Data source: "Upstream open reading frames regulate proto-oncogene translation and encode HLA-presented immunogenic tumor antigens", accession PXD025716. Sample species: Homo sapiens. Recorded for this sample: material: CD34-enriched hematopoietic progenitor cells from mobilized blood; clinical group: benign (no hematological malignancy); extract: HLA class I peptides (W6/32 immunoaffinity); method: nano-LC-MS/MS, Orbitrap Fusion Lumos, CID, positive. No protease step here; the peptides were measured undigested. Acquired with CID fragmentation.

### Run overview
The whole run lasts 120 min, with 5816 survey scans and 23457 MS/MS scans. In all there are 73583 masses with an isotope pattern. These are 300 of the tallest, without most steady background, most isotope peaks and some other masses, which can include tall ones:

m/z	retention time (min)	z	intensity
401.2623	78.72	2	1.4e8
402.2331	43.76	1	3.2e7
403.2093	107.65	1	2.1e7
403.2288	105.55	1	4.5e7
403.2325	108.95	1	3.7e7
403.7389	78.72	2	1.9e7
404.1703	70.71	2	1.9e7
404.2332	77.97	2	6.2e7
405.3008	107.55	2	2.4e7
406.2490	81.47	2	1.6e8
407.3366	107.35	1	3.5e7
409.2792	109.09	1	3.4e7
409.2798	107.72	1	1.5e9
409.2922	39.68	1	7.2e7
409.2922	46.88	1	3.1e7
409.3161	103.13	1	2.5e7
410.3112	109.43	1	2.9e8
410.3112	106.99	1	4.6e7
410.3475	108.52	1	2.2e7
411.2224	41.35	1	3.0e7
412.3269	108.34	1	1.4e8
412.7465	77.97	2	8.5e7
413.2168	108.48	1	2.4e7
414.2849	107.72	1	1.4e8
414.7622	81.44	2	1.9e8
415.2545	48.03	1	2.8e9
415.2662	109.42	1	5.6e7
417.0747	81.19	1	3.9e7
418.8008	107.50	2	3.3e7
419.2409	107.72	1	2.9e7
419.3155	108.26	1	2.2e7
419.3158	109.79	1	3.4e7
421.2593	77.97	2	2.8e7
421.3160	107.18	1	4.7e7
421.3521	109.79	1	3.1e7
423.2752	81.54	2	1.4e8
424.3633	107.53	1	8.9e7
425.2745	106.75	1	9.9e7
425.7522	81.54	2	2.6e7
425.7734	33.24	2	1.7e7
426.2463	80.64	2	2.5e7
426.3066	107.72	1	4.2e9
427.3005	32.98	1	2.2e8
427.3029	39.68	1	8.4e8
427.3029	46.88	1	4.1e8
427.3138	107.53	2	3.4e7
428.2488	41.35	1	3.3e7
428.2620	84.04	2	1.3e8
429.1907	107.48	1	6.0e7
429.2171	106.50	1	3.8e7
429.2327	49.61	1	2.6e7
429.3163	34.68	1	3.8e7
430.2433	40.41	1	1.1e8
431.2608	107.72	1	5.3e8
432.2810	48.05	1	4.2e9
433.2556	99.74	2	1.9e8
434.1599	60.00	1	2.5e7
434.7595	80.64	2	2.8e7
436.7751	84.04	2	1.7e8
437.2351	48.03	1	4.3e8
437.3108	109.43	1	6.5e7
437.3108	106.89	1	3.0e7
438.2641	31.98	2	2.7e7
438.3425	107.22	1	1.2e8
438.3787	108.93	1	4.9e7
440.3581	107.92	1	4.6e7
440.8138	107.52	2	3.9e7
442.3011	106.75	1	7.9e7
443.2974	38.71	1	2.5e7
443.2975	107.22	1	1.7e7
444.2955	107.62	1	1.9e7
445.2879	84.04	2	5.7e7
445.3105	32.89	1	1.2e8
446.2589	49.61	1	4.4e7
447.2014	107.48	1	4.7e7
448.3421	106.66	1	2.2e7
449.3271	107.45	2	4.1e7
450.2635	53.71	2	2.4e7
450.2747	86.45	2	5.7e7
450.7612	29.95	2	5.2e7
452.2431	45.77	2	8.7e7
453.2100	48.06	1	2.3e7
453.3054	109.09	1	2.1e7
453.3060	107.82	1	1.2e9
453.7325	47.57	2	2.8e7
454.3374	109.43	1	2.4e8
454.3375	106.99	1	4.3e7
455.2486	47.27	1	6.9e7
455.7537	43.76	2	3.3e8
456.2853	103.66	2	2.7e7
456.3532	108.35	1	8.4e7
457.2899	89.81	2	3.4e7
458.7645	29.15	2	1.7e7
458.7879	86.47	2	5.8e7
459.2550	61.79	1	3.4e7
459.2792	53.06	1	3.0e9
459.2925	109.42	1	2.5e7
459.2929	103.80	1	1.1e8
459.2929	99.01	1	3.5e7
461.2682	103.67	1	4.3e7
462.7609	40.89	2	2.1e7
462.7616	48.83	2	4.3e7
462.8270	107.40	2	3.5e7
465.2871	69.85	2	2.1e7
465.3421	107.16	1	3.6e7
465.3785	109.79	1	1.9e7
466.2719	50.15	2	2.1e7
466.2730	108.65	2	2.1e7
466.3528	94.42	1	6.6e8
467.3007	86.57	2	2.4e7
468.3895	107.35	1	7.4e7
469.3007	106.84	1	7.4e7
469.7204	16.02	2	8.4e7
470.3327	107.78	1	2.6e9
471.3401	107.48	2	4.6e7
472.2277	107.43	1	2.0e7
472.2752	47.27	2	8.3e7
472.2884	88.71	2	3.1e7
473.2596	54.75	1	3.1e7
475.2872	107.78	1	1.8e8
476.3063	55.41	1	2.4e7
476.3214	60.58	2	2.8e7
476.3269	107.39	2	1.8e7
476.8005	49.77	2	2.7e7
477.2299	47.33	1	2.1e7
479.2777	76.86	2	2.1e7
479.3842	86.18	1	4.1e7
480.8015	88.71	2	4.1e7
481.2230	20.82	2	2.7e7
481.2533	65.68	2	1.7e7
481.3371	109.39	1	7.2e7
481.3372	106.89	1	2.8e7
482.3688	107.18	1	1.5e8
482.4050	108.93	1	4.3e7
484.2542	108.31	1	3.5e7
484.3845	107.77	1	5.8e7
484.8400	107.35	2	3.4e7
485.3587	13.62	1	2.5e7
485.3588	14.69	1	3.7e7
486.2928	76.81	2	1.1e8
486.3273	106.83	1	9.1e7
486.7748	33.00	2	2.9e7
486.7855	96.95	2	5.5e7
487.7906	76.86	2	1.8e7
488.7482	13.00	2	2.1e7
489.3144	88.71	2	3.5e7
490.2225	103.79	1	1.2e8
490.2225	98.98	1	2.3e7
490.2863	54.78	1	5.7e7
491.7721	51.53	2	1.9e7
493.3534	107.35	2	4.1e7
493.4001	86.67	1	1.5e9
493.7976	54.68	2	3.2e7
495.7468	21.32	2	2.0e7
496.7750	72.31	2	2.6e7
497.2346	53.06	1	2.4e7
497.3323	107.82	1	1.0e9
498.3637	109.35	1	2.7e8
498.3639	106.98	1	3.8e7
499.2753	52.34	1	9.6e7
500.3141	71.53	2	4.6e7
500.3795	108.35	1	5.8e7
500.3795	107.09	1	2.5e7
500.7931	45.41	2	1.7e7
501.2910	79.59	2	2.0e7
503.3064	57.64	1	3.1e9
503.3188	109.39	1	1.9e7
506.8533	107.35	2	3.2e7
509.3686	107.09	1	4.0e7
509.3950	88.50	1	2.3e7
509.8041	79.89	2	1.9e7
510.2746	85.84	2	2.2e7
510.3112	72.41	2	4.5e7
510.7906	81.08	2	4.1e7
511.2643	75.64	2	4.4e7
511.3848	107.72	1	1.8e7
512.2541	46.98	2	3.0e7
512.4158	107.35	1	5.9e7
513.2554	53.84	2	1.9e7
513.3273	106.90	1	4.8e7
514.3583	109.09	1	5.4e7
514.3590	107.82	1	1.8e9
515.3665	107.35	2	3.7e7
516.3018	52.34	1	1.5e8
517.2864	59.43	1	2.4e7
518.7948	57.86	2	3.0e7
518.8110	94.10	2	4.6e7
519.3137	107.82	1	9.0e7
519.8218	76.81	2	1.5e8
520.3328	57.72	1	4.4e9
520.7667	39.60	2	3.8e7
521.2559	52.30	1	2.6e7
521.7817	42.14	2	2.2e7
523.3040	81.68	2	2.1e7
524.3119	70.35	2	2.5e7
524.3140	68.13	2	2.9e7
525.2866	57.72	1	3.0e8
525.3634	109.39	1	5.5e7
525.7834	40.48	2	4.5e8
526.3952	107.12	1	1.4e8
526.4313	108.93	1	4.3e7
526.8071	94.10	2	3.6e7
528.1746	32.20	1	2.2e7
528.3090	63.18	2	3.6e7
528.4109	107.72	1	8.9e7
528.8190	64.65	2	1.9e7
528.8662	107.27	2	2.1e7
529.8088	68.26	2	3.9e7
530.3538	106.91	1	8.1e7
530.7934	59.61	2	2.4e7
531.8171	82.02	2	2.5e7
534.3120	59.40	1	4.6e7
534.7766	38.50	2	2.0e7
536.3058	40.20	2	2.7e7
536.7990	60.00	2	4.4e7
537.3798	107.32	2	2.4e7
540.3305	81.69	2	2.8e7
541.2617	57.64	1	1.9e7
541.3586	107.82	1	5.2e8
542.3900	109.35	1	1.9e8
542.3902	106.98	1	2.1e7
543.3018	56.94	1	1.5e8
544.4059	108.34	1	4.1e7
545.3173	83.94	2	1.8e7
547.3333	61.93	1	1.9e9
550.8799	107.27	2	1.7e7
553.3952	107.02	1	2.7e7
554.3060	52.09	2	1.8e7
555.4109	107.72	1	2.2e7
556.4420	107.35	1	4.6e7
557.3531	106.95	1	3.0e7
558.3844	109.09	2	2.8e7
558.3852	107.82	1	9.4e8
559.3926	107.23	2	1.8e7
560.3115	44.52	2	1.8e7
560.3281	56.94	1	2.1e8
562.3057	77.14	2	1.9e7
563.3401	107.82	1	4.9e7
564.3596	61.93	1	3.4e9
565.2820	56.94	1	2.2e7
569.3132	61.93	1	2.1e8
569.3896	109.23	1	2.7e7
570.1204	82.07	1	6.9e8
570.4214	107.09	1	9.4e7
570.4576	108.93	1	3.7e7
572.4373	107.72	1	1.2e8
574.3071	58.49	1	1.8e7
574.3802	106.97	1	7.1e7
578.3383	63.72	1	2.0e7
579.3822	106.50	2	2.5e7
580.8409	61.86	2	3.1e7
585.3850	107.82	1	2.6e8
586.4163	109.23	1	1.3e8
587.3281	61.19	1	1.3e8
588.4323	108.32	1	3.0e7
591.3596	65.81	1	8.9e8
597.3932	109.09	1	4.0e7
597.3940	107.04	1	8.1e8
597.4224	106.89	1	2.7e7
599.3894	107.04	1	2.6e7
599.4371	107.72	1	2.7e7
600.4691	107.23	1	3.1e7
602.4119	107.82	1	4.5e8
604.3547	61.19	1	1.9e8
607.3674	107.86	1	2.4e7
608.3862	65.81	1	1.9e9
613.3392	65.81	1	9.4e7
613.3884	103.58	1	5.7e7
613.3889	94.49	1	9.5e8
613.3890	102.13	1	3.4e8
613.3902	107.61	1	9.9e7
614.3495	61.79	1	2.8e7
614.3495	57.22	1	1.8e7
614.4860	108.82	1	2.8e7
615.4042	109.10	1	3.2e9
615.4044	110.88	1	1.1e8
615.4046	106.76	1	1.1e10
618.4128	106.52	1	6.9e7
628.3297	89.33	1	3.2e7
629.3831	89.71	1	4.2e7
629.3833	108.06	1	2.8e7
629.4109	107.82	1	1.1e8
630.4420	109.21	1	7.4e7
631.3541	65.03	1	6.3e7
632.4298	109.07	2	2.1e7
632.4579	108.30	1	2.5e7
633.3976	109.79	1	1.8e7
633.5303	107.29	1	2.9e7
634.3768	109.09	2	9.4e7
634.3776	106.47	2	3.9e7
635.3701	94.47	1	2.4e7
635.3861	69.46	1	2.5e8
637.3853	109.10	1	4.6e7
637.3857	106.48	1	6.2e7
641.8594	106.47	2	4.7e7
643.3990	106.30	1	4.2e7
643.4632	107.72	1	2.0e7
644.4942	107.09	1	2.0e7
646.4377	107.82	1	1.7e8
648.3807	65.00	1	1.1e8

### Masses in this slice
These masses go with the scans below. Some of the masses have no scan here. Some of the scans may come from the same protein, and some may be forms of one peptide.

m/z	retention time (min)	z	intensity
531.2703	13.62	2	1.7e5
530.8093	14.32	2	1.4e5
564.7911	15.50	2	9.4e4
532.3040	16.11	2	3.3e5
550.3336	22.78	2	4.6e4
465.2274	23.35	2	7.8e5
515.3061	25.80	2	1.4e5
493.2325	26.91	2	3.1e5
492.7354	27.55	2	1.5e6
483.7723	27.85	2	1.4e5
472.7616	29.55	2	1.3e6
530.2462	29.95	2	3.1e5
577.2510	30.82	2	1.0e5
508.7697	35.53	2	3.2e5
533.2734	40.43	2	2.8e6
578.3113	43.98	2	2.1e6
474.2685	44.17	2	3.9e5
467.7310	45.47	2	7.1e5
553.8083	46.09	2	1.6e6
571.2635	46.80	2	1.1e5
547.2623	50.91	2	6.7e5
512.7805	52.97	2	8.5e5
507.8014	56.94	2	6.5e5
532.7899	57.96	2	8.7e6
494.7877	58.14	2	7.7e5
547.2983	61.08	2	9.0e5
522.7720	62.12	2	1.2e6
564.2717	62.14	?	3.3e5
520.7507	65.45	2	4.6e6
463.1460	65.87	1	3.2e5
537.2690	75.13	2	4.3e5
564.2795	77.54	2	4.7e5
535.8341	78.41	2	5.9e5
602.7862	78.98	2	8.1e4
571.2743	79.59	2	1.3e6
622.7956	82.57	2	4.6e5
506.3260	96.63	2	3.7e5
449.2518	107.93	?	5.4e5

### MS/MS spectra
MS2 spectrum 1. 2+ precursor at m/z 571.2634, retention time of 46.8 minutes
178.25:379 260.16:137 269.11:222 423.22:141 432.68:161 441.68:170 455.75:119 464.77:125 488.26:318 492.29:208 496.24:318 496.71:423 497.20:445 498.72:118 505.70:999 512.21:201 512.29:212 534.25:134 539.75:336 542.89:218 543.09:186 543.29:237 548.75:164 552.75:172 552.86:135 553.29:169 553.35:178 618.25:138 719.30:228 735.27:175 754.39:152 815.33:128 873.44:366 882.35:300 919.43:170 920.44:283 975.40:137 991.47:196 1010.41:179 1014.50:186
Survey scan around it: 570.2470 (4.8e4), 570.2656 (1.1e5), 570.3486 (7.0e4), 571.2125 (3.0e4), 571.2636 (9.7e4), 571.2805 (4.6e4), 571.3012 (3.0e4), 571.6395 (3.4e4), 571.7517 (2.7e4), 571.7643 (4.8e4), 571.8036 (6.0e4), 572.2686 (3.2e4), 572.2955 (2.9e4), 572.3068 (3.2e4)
Identified fragments: 260.16 y2 | 423.22 y3 | 618.25 b6 | 719.30 b7 | 882.35 b8 | 1010.41 b9
Likeliest peptide: DGMNSLTYQL
Conf.: more likely than not
Other possibilities: VQM[Oxidation]ENTYQL (less likely)
The fragments do not clearly separate these candidates.

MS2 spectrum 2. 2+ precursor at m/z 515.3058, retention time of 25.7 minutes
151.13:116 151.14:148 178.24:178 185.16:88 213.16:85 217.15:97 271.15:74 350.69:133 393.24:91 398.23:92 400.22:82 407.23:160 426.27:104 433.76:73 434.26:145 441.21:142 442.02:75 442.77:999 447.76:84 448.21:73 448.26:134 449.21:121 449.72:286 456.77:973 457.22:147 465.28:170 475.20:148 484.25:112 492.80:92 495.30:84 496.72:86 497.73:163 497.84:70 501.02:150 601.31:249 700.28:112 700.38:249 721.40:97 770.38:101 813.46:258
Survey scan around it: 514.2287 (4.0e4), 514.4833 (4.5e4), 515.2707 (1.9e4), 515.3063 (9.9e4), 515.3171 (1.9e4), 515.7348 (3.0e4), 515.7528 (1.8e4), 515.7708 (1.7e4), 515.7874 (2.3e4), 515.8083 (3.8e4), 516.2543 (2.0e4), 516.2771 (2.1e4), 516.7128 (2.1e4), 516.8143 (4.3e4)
Identified fragments: 217.15 y2 | 271.15 b2 | 601.31 b5 | 700.38 b6 | 350.69 b6^2 | 813.46 b7 | 407.23 b7^2 | 456.77 b8^2 | 398.23 b7-18^2 | 447.76 b8-18^2 | 448.26 b8-17^2
Likeliest peptide: NRSKDVLVV
Conf.: almost certain

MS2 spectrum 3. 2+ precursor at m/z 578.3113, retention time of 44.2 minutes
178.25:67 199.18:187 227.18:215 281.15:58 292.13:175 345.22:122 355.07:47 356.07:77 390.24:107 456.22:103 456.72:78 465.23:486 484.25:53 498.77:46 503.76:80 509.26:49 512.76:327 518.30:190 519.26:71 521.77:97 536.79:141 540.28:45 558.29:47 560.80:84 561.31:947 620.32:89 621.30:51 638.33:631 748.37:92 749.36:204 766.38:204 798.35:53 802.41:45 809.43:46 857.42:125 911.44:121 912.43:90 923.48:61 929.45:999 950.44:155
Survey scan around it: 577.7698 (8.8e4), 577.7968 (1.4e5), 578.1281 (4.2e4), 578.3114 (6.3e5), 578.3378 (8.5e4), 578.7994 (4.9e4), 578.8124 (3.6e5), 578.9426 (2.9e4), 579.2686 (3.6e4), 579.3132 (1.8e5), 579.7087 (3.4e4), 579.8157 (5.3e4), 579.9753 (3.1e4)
Identified fragments: 484.25 y4 | 638.33 y6 | 766.38 y7 | 929.45 y8 | 465.23 y8^2 | 521.77 y9^2 | 227.18 b2 | 390.24 b3 | 518.30 b4 | 809.43 b7 | 923.48 b8 | 512.76 b9^2 | 620.32 y6-18 | 621.30 y6-17 | 748.37 y7-18 | 749.36 y7-17 | 911.44 y8-18 | 912.43 y8-17 | 456.22 y8-18^2 | 456.72 y8-17^2 | 558.29 b5-17 | 503.76 b9-18^2 | 199.18 a2 | 292.13 int. YQ
Likeliest peptide: LLYQGPHNTL
Conf.: almost certain

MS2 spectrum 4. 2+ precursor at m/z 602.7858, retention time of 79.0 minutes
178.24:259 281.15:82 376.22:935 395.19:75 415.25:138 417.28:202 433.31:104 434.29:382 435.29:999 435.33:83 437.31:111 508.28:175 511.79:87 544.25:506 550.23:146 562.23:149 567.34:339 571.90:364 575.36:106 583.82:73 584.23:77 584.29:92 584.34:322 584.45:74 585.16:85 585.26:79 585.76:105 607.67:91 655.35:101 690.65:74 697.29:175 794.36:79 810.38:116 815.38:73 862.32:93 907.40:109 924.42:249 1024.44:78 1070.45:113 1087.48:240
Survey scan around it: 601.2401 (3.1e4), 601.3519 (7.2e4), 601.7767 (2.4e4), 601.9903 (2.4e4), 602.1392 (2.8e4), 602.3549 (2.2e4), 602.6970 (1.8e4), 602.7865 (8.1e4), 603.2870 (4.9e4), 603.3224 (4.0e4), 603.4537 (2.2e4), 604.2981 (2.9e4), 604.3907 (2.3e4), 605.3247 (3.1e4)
Identified fragments: 281.15 y2 | 395.19 y3 | 508.28 y4 | 655.35 y5 | 550.23 b5 | 697.29 b6 | 810.38 b7 | 924.42 b8 | 1087.48 b9 | 907.40 b8-17 | 1070.45 b9-17
Likeliest peptide: SAYNNFLNYV
Conf.: almost certain

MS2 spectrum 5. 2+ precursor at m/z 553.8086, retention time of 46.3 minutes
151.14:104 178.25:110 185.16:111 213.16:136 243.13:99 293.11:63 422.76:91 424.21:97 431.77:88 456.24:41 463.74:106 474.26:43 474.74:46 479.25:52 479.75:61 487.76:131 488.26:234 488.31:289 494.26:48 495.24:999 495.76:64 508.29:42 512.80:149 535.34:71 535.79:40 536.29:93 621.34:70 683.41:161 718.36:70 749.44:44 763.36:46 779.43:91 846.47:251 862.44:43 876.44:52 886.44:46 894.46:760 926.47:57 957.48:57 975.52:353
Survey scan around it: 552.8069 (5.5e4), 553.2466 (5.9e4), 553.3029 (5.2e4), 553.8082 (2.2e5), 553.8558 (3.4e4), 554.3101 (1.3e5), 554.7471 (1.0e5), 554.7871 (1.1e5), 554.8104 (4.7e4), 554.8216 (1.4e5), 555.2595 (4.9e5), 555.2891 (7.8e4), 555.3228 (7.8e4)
Identified fragments: 424.21 y3 | 779.43 y6 | 894.46 y7 | 213.16 b2 | 456.24 b4 | 683.41 b6 | 846.47 b7 | 975.52 b8 | 488.26 b8^2 | 243.13 y2-18 | 876.44 y7-18 | 495.76 y8-17^2 | 479.75 b8-17^2 | 185.16 a2 | 293.11 int. YE
Likeliest peptide: VIDQKVYEI
Conf.: almost certain

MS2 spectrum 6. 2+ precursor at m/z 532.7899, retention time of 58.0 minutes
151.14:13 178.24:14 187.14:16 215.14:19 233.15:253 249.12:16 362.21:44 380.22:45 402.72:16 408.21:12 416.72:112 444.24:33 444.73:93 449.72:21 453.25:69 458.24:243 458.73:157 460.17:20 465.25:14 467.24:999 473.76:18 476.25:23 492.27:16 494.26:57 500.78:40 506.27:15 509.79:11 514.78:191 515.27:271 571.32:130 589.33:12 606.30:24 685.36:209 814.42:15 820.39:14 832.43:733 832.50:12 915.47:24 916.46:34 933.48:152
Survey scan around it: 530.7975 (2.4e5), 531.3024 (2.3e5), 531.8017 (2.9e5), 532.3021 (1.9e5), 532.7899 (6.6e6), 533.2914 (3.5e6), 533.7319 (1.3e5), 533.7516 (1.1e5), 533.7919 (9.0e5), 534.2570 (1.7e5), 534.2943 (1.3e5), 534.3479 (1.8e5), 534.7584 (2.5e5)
Identified fragments: 233.15 y2 | 380.22 y3 | 494.26 y4 | 458.24 b4 | 571.32 b5 | 685.36 b6 | 832.43 b7 | 416.72 b7^2 | 933.48 b8 | 467.24 b8^2 | 215.14 y2-18 | 362.21 y3-18 | 476.25 y4-18 | 589.33 y5-18 | 814.42 b7-18 | 408.21 b7-17^2 | 915.47 b8-18 | 916.46 b8-17 | 458.73 b8-17^2 | 249.12 int. FT
Likeliest peptide: RVSDINFTL
Conf.: almost certain

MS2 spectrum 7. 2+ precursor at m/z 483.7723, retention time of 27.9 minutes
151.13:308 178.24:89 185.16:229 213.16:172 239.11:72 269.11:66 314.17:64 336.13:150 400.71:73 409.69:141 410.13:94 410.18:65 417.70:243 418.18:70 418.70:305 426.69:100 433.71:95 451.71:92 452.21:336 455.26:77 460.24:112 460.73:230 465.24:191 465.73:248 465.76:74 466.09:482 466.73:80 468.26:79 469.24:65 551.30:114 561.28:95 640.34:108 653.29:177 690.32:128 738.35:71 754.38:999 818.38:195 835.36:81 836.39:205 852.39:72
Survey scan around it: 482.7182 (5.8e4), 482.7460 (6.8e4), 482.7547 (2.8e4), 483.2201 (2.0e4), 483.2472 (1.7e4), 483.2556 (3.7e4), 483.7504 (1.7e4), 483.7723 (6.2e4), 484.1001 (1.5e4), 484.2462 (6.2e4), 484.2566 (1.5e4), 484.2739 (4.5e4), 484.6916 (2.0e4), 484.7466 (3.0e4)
Identified fragments: 455.26 y4 | 640.34 y6 | 754.38 y7 | 213.16 b2 | 185.16 a2
Likeliest peptide: IVNGQIHSV
Conf.: highly likely

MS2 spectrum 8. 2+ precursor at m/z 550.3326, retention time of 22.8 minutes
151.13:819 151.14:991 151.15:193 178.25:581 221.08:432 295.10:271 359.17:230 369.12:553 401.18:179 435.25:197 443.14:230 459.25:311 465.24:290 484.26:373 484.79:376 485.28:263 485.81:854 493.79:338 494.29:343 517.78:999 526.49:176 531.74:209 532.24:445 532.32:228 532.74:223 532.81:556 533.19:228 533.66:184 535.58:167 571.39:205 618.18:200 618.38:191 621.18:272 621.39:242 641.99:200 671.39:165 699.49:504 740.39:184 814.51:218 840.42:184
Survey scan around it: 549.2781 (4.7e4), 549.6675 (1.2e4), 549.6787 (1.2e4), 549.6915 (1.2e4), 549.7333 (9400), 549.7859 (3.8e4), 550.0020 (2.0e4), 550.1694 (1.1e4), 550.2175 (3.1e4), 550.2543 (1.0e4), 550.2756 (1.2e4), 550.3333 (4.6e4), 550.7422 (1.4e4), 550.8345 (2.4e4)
Identified fragments: 571.39 y5 | 699.49 y6 | 814.51 y7 | 485.81 y8^2 | 401.18 b3 | 435.25 b7^2 | 484.79 b8^2
Likeliest peptide: ERDKALRVL
Conf.: almost certain

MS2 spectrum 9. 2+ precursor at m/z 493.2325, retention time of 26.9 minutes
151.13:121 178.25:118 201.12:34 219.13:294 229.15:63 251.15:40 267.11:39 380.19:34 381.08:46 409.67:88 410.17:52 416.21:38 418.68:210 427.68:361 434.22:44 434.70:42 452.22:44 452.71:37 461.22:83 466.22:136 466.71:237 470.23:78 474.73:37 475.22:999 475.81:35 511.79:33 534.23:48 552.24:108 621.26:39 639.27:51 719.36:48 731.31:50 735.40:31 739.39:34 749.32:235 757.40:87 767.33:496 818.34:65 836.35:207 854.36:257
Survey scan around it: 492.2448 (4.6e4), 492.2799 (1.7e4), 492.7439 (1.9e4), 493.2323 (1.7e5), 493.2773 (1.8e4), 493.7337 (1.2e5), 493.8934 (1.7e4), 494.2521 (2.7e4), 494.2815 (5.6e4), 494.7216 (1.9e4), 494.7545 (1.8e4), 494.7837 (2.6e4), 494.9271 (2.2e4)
Identified fragments: 219.13 y2 | 434.22 y4 | 719.36 y7 | 267.11 b2 | 380.19 b3 | 552.24 b5 | 639.27 b6 | 767.33 b7 | 854.36 b8 | 427.68 b8^2 | 201.12 y2-18 | 416.21 y4-18 | 534.23 b5-18 | 621.26 b6-18 | 749.32 b7-18 | 836.35 b8-18 | 418.68 b8-18^2 | 251.15 int. HL
Likeliest peptide: EHLGDSQSL
Conf.: almost certain

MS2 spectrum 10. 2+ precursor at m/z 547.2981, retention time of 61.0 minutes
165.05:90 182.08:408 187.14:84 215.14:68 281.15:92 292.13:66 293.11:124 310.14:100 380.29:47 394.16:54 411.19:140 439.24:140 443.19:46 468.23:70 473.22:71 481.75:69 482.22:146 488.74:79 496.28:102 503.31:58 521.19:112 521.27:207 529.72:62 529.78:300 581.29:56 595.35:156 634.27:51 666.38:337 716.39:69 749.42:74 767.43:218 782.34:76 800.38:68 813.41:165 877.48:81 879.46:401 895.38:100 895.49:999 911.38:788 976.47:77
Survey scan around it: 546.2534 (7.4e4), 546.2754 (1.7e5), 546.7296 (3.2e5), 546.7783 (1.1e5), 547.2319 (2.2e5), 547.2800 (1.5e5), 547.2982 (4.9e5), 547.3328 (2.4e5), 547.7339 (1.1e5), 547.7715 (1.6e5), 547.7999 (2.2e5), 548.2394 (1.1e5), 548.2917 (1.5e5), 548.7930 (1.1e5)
Identified fragments: 716.39 y6 | 879.46 y7 | 215.14 b2 | 481.75 b8^2 | 187.14 a2
Likeliest peptide: TLYDIRAEL
Conf.: highly likely

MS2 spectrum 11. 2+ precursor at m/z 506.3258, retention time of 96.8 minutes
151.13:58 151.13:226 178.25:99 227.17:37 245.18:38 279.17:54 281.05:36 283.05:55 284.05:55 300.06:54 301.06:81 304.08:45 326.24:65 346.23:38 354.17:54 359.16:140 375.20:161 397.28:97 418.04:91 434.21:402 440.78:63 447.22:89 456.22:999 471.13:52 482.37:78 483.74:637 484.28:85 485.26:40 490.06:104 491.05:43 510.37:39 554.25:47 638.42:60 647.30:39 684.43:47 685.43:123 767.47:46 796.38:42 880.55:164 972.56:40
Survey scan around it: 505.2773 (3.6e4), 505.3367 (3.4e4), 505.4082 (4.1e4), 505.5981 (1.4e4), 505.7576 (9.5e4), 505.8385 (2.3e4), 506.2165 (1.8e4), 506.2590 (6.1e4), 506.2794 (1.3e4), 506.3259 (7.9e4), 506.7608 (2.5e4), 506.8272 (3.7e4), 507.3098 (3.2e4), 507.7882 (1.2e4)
Identified fragments: 245.18 y2 | 227.17 b2 | 397.28 b4 | 510.37 b5 | 638.42 b6 | 767.47 b7 | 880.55 b8 | 484.28 y4-18 | 485.26 y4-17 | 482.37 a5
Likeliest peptide: LLAVLQEIL
Conf.: about even
Other possibilities: ILLGIQELL (less likely)
The fragments do not clearly separate these candidates.

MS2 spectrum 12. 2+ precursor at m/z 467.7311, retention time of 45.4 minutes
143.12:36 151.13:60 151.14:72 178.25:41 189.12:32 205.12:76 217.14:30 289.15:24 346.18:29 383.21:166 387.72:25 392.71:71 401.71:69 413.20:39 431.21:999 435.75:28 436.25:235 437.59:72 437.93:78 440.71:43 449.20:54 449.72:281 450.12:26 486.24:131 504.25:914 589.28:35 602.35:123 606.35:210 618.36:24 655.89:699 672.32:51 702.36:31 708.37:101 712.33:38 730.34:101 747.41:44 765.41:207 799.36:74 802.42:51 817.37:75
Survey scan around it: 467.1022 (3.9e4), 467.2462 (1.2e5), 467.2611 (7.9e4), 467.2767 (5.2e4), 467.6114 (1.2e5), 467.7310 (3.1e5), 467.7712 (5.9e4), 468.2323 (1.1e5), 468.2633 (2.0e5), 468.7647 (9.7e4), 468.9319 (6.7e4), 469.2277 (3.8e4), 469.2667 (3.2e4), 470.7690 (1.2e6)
Identified fragments: 205.12 y2 | 431.21 y4 | 589.28 y6 | 346.18 b3 | 504.25 b5 | 730.34 b7 | 817.37 b8 | 413.20 y4-18 | 672.32 y7-18 | 486.24 b5-18 | 712.33 b7-18 | 799.36 b8-18 | 217.14 a2
Likeliest peptide: MLTGTPESV
Conf.: almost certain

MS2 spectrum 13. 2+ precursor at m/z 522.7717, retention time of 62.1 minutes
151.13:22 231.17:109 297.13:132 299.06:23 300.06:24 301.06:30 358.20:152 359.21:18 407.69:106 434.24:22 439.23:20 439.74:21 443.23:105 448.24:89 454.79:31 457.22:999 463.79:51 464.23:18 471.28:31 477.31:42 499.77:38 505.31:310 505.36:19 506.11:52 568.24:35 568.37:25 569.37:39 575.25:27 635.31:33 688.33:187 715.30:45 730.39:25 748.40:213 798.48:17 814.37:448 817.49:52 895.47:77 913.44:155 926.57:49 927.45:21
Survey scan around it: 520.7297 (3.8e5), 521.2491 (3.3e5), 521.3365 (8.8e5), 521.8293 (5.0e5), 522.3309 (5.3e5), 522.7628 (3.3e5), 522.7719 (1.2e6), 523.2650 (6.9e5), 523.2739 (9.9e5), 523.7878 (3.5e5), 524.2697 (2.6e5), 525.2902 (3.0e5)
Identified fragments: 231.17 y2 | 477.31 y4 | 568.24 b5 | 715.30 b6 | 814.37 b7 | 407.69 b7^2 | 913.44 b8 | 457.22 b8^2
Likeliest peptide: SHDEVFVVL
Conf.: almost certain

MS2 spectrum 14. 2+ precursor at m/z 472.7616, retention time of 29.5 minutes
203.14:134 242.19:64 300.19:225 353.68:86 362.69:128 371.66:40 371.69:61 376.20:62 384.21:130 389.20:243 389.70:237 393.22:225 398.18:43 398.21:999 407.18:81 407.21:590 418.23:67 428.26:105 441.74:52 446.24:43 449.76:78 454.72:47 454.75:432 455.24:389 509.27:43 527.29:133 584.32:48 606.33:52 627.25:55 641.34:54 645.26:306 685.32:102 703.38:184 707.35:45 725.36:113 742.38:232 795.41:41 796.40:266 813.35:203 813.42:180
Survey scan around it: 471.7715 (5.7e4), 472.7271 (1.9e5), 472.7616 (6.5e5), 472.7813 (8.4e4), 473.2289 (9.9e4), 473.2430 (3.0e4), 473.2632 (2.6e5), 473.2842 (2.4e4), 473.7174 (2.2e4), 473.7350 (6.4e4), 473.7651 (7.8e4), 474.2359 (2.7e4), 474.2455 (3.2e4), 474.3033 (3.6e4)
Identified fragments: 203.14 y2 | 418.23 y5 | 527.29 b4 | 584.32 b5 | 641.34 b6 | 742.38 b7 | 371.69 b7^2 | 813.42 b8 | 407.21 b8^2 | 725.36 b7-17 | 362.69 b7-18^2 | 795.41 b8-18 | 796.40 b8-17 | 398.21 b8-18^2
Likeliest peptide: QRELGGTAL
Conf.: almost certain

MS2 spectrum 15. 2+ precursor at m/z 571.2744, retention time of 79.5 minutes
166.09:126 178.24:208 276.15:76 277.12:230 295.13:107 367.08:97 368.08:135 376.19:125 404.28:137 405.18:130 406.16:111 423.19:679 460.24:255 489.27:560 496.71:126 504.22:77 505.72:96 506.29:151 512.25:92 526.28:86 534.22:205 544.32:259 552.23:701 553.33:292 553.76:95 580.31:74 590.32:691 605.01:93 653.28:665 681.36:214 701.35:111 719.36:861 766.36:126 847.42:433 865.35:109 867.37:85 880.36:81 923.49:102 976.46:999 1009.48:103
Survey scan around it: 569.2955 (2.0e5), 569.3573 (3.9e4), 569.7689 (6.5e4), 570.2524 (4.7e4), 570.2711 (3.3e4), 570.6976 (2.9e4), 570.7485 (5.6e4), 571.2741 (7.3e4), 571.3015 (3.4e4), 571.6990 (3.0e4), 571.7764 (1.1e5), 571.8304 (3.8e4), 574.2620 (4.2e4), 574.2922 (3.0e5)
Identified fragments: 166.09 y1 | 295.13 y2 | 423.19 y3 | 552.23 y4 | 653.28 y5 | 766.36 y6 | 376.19 b3 | 489.27 b4 | 590.32 b5 | 719.36 b6 | 847.42 b7 | 976.46 b8 | 277.12 y2-18 | 405.18 y3-18 | 406.16 y3-17 | 534.22 y4-18 | 701.35 b6-18
Likeliest peptide: FLDLTEQEF
Conf.: almost certain

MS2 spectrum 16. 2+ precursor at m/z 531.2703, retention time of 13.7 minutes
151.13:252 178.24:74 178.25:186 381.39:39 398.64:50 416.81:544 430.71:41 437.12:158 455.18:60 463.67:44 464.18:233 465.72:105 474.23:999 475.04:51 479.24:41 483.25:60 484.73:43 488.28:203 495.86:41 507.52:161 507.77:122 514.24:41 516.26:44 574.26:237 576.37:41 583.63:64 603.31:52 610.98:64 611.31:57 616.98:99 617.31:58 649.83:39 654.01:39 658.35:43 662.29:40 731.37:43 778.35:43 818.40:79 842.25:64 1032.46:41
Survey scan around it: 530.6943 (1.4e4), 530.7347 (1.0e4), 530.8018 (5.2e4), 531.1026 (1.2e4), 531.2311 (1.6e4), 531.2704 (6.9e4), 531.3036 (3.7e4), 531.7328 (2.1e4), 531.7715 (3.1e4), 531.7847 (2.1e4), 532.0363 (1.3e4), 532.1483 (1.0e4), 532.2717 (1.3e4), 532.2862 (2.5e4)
Identified fragments: 488.28 y4 | 603.31 y5 | 731.37 y6 | 818.40 y7 | 574.26 b5 | 465.72 b8^2 | 479.24 y8-17^2
Likeliest peptide: SRSQDREAL
Conf.: almost certain

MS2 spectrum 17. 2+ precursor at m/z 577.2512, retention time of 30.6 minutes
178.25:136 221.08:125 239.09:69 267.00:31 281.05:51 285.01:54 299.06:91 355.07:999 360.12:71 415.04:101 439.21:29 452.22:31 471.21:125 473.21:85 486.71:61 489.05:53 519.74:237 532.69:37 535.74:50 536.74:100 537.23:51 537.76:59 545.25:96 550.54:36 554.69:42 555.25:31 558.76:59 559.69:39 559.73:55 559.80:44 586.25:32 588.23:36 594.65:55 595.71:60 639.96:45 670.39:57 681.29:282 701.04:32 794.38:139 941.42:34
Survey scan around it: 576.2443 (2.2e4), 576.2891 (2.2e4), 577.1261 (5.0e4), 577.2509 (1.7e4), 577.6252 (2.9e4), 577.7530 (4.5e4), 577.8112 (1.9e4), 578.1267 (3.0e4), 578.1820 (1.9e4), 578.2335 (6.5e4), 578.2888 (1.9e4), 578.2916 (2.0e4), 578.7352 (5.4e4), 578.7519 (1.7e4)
Identified fragments: 452.22 y3 | 681.29 y5 | 794.38 y6 | 941.42 y7 | 471.21 y7^2 | 519.74 y8^2 | 360.12 b3 | 473.21 b4 | 588.23 b5 | 486.71 b8^2 | 439.21 y7-64^2 | 545.25 precursor-64^2
Likeliest peptide: DPM[Oxidation]IDNNRY
Conf.: almost certain

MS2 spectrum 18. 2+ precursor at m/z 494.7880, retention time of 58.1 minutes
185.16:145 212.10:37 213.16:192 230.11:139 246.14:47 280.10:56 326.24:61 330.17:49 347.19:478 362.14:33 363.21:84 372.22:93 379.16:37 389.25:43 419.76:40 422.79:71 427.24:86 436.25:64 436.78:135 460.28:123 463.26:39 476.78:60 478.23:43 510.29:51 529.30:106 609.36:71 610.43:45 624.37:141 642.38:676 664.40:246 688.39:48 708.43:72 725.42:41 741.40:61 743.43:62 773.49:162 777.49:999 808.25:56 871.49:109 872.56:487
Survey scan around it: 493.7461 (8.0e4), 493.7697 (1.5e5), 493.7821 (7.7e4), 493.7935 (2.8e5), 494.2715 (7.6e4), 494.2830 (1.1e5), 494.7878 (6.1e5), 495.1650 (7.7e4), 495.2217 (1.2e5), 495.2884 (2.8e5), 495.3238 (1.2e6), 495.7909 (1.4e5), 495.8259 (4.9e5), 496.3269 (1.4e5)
Identified fragments: 246.14 y2 | 347.19 y3 | 460.28 y4 | 230.11 b2 | 529.30 b5 | 642.38 b6 | 743.43 b7 | 871.49 b8 | 330.17 y3-17 | 212.10 b2-18 | 624.37 b6-18 | 725.42 b7-18
Likeliest peptide: QTSLVLTQV
Conf.: about even
Other possibilities: QLSTVITQV (less likely)
The fragments do not clearly separate these candidates.
Likely also present: VLLGKVYVV [z=2] - 213.16 b2 | 326.24 b3 | 610.43 b6 | 664.40 y6 | 773.49 b7 | 777.49 y7 | 872.56 b8

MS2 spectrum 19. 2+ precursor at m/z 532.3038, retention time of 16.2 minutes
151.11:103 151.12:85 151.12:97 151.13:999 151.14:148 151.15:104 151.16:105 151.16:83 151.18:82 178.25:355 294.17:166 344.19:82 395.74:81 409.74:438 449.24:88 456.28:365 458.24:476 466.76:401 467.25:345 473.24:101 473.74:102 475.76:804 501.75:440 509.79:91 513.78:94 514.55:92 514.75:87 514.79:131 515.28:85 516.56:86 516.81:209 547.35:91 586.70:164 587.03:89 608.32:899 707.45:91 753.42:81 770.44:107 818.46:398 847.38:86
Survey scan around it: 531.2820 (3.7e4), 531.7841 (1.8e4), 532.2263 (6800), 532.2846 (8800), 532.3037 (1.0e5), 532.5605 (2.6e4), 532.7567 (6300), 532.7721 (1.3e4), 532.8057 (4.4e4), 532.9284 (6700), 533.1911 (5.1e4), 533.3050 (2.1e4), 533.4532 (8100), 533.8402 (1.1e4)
Identified fragments: 456.28 y4 | 770.44 y7 | 294.17 b2 | 608.32 b5 | 818.46 b7 | 409.74 b7^2 | 466.76 b8^2 | 753.42 y7-17 | 344.19 b6-18^2 | 458.24 b8-17^2
Likeliest peptide: HREGKPINL
Conf.: almost certain

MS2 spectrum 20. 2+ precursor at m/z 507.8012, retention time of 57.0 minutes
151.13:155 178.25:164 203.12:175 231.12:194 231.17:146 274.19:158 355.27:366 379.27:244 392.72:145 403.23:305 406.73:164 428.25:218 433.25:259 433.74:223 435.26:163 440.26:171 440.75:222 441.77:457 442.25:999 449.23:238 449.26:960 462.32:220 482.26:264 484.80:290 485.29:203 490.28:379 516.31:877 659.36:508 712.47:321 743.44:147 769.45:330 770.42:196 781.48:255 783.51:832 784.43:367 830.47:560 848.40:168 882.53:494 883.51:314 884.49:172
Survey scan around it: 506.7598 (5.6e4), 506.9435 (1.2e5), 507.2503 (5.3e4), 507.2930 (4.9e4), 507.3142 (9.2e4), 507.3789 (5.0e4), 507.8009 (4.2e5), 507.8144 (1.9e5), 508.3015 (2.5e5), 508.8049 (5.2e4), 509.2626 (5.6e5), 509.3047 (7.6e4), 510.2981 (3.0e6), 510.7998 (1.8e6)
Identified fragments: 274.19 y2 | 403.23 y3 | 516.31 y4 | 743.44 y6 | 830.47 y7 | 449.26 b8^2 | 406.73 y7-18^2 | 482.26 b5-17 | 440.26 b8-18^2 | 440.75 b8-17^2 | 428.25 int. LSNI
Likeliest peptide: ALSNILERV
Conf.: almost certain

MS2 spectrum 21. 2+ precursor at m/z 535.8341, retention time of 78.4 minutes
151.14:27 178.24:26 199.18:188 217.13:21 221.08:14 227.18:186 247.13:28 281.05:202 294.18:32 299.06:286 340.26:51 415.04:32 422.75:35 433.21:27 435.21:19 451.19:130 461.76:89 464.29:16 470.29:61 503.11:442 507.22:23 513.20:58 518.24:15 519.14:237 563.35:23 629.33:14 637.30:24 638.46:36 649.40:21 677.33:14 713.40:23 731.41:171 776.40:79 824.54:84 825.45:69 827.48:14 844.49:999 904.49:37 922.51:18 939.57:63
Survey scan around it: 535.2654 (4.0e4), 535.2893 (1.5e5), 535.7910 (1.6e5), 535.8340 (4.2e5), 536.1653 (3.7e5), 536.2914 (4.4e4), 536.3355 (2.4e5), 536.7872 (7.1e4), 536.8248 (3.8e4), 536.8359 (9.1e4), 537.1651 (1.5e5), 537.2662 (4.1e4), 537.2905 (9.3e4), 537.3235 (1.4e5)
Identified fragments: 247.13 y2 | 433.21 y3 | 731.41 y6 | 844.49 y7 | 422.75 y7^2 | 227.18 b2 | 340.26 b3 | 638.46 b6 | 824.54 b7 | 939.57 b8 | 470.29 b8^2 | 713.40 y6-18 | 199.18 a2
Likeliest peptide: LILGKIWDL
Conf.: more likely than not
Other possibilities: IILGKIWDL (less likely)
The sequence fits with Ile and with Leu.

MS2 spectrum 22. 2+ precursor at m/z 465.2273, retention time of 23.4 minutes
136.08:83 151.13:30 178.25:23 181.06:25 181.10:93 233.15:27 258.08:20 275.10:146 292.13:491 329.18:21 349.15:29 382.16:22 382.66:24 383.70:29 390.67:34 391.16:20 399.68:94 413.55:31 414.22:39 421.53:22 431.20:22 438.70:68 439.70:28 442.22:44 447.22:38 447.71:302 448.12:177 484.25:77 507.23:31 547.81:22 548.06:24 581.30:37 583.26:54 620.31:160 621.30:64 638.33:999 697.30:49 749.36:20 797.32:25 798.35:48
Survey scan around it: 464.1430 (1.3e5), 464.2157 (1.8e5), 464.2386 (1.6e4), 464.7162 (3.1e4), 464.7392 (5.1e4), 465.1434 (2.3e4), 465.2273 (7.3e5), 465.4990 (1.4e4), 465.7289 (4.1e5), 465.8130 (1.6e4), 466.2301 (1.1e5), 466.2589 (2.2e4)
Against scan 3, the neutral mass is about 226.17 Da lighter. Recurring here: scan 3's y4 and y6. Moved by the same mass, divided by the ion's charge: scan 3's b4 to 292.13 (b2 here), b7 to 583.26 (b5 here), b8 to 697.30 (b6 here), b9^2 to 399.68 (b7^2 here).
Identified fragments: 233.15 y2 | 484.25 y4 | 581.30 y5 | 638.33 y6 | 383.70 y7^2 | 292.13 b2 | 349.15 b3 | 583.26 b5 | 697.30 b6 | 798.35 b7 | 399.68 b7^2 | 329.18 y3-18 | 620.31 y6-18 | 621.30 y6-17 | 749.36 y7-17 | 275.10 b2-17 | 390.67 b7-18^2 | 391.16 b7-17^2 | 136.08 Y immonium
Likeliest peptide: YQGPHNTL
Conf.: almost certain

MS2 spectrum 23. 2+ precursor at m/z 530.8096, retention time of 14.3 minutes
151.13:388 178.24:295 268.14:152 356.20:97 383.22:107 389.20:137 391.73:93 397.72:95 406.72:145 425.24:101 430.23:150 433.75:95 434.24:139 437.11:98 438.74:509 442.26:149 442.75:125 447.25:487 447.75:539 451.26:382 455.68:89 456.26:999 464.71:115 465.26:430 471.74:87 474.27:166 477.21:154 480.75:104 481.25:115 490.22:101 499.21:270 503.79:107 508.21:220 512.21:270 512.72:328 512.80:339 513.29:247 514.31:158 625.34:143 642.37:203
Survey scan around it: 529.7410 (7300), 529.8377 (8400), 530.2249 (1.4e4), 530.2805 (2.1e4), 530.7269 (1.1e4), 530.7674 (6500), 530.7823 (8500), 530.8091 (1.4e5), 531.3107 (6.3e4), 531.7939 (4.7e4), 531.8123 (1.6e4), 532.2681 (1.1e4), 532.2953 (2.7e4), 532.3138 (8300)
Identified fragments: 514.31 b4 | 642.37 b5 | 465.26 b8^2 | 268.14 b2-17 | 625.34 b5-17 | 356.20 b6-18^2 | 406.72 b7-18^2 | 456.26 b8-18^2
Likeliest peptide: QRTKQSTVL
Conf.: highly likely

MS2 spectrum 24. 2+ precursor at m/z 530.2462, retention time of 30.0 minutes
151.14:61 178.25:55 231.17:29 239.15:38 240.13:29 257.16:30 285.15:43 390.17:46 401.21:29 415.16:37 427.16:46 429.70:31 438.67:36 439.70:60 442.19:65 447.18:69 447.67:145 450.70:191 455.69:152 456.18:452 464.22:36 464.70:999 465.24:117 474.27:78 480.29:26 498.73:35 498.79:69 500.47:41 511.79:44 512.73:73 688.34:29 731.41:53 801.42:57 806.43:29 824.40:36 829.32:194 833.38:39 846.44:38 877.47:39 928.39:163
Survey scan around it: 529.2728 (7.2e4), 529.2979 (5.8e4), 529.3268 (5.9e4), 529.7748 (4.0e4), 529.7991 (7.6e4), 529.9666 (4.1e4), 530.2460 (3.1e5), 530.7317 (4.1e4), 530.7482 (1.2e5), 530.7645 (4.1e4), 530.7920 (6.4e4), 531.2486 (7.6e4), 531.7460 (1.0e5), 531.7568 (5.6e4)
Identified fragments: 231.17 y2 | 829.32 b8 | 415.16 b8^2 | 928.39 b9 | 464.70 b9^2 | 455.69 b9-18^2 | 456.18 b9-17^2
Likeliest peptide: FHSNDGGNVL
Conf.: highly likely

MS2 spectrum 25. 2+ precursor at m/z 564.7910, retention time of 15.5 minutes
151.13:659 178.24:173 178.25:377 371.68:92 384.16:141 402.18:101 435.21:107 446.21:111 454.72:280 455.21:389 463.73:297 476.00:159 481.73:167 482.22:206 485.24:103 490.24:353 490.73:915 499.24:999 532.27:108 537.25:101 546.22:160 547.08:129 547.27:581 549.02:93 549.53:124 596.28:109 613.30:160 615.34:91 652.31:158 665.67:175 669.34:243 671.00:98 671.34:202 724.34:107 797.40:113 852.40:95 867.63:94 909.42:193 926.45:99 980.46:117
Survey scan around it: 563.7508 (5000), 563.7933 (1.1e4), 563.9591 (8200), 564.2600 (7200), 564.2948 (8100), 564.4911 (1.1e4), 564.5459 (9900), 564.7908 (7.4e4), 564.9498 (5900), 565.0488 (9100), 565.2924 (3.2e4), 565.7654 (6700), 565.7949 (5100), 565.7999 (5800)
Identified fragments: 669.34 b5 | 797.40 b6 | 926.45 b7 | 463.73 b7^2 | 499.24 b8^2 | 652.31 b5-17 | 909.42 b7-17 | 454.72 b7-18^2 | 455.21 b7-17^2 | 980.46 b8-17 | 490.24 b8-18^2 | 490.73 b8-17^2
Likeliest peptide: QRQQQQEAL
Conf.: almost certain

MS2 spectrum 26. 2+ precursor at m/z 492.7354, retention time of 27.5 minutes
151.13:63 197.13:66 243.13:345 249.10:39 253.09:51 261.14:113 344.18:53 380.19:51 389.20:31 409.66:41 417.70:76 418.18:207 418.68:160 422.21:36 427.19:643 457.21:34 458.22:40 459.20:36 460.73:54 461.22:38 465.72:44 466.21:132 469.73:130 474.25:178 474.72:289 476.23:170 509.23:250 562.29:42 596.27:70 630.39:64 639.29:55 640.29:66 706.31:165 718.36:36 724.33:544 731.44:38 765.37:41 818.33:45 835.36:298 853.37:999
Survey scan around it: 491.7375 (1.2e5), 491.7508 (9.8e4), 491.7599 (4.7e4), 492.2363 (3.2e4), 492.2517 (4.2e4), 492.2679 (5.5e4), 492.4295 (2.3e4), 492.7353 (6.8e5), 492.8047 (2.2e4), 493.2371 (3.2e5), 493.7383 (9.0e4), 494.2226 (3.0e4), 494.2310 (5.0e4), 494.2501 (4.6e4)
Identified fragments: 261.14 y2 | 389.20 y3 | 476.23 y4 | 718.36 y6 | 380.19 b3 | 509.23 b4 | 596.27 b5 | 724.33 b6 | 853.37 b7 | 427.19 b7^2 | 243.13 y2-18 | 458.22 y4-18 | 459.20 y4-17 | 249.10 b2-18 | 706.31 b6-18 | 835.36 b7-18 | 418.18 b7-18^2 | 418.68 b7-17^2
Likeliest peptide: EHLESQEL
Conf.: almost certain

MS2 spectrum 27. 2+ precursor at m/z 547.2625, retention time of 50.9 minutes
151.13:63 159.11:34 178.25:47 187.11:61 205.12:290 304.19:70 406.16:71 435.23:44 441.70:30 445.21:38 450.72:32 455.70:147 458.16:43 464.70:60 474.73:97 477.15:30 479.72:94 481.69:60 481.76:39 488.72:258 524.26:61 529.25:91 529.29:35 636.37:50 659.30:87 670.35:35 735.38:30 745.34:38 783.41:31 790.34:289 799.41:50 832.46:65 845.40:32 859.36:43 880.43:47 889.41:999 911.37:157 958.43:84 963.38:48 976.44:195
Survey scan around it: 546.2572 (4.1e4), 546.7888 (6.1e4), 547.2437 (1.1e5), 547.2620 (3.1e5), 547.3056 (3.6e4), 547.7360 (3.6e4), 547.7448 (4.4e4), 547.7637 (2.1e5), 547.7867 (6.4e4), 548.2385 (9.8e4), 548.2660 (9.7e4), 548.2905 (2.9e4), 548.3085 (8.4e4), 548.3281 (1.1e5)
Identified fragments: 205.12 y2 | 304.19 y3 | 435.23 y4 | 799.41 y7 | 659.30 b5 | 790.34 b6 | 889.41 b7 | 445.21 b7^2 | 976.44 b8 | 488.72 b8^2 | 187.11 y2-18 | 958.43 b8-18 | 479.72 b8-18^2
Likeliest peptide: YMNHIMVSV
Conf.: almost certain

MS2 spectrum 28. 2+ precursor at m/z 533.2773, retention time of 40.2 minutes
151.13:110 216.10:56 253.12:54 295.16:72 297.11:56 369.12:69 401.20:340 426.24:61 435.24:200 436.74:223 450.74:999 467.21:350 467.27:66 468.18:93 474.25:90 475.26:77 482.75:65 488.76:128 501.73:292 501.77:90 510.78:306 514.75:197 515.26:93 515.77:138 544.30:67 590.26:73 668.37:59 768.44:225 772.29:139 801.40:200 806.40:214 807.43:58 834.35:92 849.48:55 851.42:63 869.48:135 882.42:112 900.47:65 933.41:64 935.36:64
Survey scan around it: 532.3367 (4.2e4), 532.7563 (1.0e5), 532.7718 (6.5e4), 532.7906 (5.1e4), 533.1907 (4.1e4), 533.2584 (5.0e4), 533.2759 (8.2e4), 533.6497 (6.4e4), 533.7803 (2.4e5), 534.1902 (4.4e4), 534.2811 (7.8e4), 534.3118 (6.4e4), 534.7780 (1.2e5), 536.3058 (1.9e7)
Identified fragments: 544.30 b5 | 801.40 b7 | 401.20 b7^2 | 900.47 b8 | 450.74 b8^2
Likeliest peptide: HHLGVEQVF
Conf.: highly likely

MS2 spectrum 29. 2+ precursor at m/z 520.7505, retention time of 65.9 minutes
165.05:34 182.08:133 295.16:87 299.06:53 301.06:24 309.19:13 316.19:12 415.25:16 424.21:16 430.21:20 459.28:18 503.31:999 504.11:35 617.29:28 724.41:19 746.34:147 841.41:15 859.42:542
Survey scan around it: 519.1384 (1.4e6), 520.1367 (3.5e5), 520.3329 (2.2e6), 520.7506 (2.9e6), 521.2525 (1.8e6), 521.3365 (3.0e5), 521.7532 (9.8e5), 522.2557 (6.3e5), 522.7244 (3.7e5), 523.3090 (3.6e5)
Identified fragments: 182.08 y1 | 295.16 y2 | 424.21 y3 | 617.29 b6 | 746.34 b7 | 859.42 b8 | 841.41 b8-18
Likeliest peptide: FPEGSVELY
Conf.: highly likely

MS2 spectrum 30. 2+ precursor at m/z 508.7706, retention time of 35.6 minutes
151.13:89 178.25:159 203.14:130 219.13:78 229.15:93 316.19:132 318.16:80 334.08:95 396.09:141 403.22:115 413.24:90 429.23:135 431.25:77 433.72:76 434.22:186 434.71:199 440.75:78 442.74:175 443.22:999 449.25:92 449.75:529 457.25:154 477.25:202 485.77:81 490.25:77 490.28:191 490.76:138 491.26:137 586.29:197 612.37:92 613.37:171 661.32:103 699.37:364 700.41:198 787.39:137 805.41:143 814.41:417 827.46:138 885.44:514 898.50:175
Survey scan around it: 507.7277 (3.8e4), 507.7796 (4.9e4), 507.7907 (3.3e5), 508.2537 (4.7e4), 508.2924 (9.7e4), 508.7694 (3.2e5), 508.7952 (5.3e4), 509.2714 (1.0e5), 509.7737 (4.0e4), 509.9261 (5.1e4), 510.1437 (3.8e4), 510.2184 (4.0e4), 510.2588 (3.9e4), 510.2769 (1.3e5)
Identified fragments: 203.14 y2 | 318.16 y3 | 431.25 y4 | 457.25 b4 | 586.29 b5 | 699.37 b6 | 814.41 b7 | 885.44 b8 | 443.22 b8^2 | 413.24 y4-18 | 434.22 b8-18^2 | 434.71 b8-17^2
Likeliest peptide: TRAQELDAL
Conf.: almost certain

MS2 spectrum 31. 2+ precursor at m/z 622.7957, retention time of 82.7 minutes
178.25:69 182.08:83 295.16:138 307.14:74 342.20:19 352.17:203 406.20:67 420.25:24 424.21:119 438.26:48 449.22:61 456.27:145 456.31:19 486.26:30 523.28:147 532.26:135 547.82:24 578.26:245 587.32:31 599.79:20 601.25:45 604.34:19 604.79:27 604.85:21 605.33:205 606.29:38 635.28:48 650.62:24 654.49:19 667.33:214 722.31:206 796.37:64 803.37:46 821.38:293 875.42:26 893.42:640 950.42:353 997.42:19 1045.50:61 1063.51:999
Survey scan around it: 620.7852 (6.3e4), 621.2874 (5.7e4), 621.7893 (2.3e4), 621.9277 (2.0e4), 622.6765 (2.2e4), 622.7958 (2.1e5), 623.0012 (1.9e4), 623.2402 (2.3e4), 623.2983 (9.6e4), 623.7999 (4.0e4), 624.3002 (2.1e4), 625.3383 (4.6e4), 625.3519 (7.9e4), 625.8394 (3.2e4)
Against scan 29, this peptide measures about 204.09 Da heavier. Shared peaks include that scan's y1, y2 and y3. Shifted by that mass: scan 29's b6 to 821.38 (b8 here), b7 to 950.42 (b9 here), b8 to 1063.51 (b10 here).
Identified fragments: 182.08 y1 | 295.16 y2 | 424.21 y3 | 523.28 y4 | 667.33 y6 | 796.37 y7 | 893.42 y8 | 352.17 b3 | 449.22 b4 | 578.26 b5 | 635.28 b6 | 722.31 b7 | 821.38 b8 | 950.42 b9 | 1063.51 b10 | 406.20 y3-18 | 875.42 y8-18 | 803.37 b8-18 | 1045.50 b10-18 | 342.20 int. VEL
Likeliest peptide: FGFPEGSVELY
Conf.: almost certain

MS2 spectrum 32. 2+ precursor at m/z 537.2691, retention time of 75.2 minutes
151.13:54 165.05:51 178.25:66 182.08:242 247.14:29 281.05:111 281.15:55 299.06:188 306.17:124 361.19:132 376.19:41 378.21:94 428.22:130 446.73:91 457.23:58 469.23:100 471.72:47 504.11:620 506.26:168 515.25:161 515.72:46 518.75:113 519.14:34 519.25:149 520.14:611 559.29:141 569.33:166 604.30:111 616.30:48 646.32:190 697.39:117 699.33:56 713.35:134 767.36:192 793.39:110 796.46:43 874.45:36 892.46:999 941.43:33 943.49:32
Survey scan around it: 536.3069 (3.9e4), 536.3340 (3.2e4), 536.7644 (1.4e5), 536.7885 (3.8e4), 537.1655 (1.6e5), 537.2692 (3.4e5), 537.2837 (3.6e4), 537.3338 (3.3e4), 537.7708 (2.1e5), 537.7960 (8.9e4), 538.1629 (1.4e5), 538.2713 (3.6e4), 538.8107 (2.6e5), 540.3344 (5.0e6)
Identified fragments: 182.08 y1 | 281.15 y2 | 428.22 y3 | 515.25 y4 | 616.30 y5 | 713.35 y6 | 247.14 b2 | 361.19 b3 | 559.29 b5 | 646.32 b6 | 793.39 b7 | 892.46 b8 | 874.45 b8-18
Likeliest peptide: FVNPTSFVY
Conf.: almost certain

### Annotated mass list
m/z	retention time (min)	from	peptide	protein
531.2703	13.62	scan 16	SRSQDREAL	ALPK1
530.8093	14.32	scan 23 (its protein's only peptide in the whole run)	QRTKQSTVL	RBM17 (rests on one peptide)
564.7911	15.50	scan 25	QRQQQQEAL	GIGYF2
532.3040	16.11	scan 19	HREGKPINL	ETV6
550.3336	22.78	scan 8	ERDKALRVL	TRMT2A
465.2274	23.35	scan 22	YQGPHNTL	ITGA4
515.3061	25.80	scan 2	NRSKDVLVV	HERC1
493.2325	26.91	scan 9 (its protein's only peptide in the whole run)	EHLGDSQSL	PIKFYVE (rests on one peptide)
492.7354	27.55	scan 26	EHLESQEL	ETV6
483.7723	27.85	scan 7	IVNGQIHSV	PEX3
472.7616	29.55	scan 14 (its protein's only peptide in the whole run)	QRELGGTAL	ZNF335 (rests on one peptide)
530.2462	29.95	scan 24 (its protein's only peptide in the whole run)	FHSNDGGNVL	JAK1 (rests on one peptide)
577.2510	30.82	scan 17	DPM[Oxidation]IDNNRY	PRMT5
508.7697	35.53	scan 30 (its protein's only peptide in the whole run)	TRAQELDAL	NPEPPSL1 (or a close relative) (rests on one peptide)
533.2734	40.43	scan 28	HHLGVEQVF	PRMT7
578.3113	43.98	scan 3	LLYQGPHNTL	ITGA4
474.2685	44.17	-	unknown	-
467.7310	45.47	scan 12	MLTGTPESV	FUBP1
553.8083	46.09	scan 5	VIDQKVYEI	EIF3L
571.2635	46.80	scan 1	DGMNSLTYQL (uncertain)	-
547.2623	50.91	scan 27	YMNHIMVSV	ETV6
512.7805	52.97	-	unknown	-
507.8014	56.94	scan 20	ALSNILERV	PTPRE
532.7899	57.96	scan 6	RVSDINFTL	PPP6R3
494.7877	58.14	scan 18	QTSLVLTQV (uncertain)	-
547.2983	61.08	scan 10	TLYDIRAEL	SUPT6H
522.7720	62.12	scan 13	SHDEVFVVL	ATR
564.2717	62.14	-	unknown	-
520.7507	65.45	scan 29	FPEGSVELY	RPS3
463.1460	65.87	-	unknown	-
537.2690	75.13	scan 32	FVNPTSFVY	ITGA4
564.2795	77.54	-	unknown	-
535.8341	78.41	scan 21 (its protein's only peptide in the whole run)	LILGKIWDL (I or L uncertain)	EPS15 (or a close relative) (rests on one peptide)
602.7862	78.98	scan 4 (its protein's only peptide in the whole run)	SAYNNFLNYV	NAIP (rests on one peptide)
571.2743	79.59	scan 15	FLDLTEQEF	EIF3L
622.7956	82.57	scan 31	FGFPEGSVELY	RPS3
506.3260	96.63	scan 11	LLAVLQEIL (uncertain)	-
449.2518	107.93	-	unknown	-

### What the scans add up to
- Scans 3, 22 and 32: 3 peptides of Integrin alpha-4 (ITGA4, P13612). These scans cover residues 42-51 and 781-789 of its 1032 residues.
- Scans 5 and 15: 2 peptides of Eukaryotic translation initiation factor 3 subunit L (EIF3L, Q9Y262). These scans cover residues 83-91 and 478-486 of its 564 residues.
- Scans 19, 26 and 27: 3 peptides of Transcription factor ETV6 (ETV6, P41212). These scans cover residues 298-306, 314-322 and 435-442 of its 452 residues.
- Scans 29 and 31: 2 peptides of Small ribosomal subunit protein uS3 (RPS3, P23396). These scans cover residues 77-87 of its 243 residues.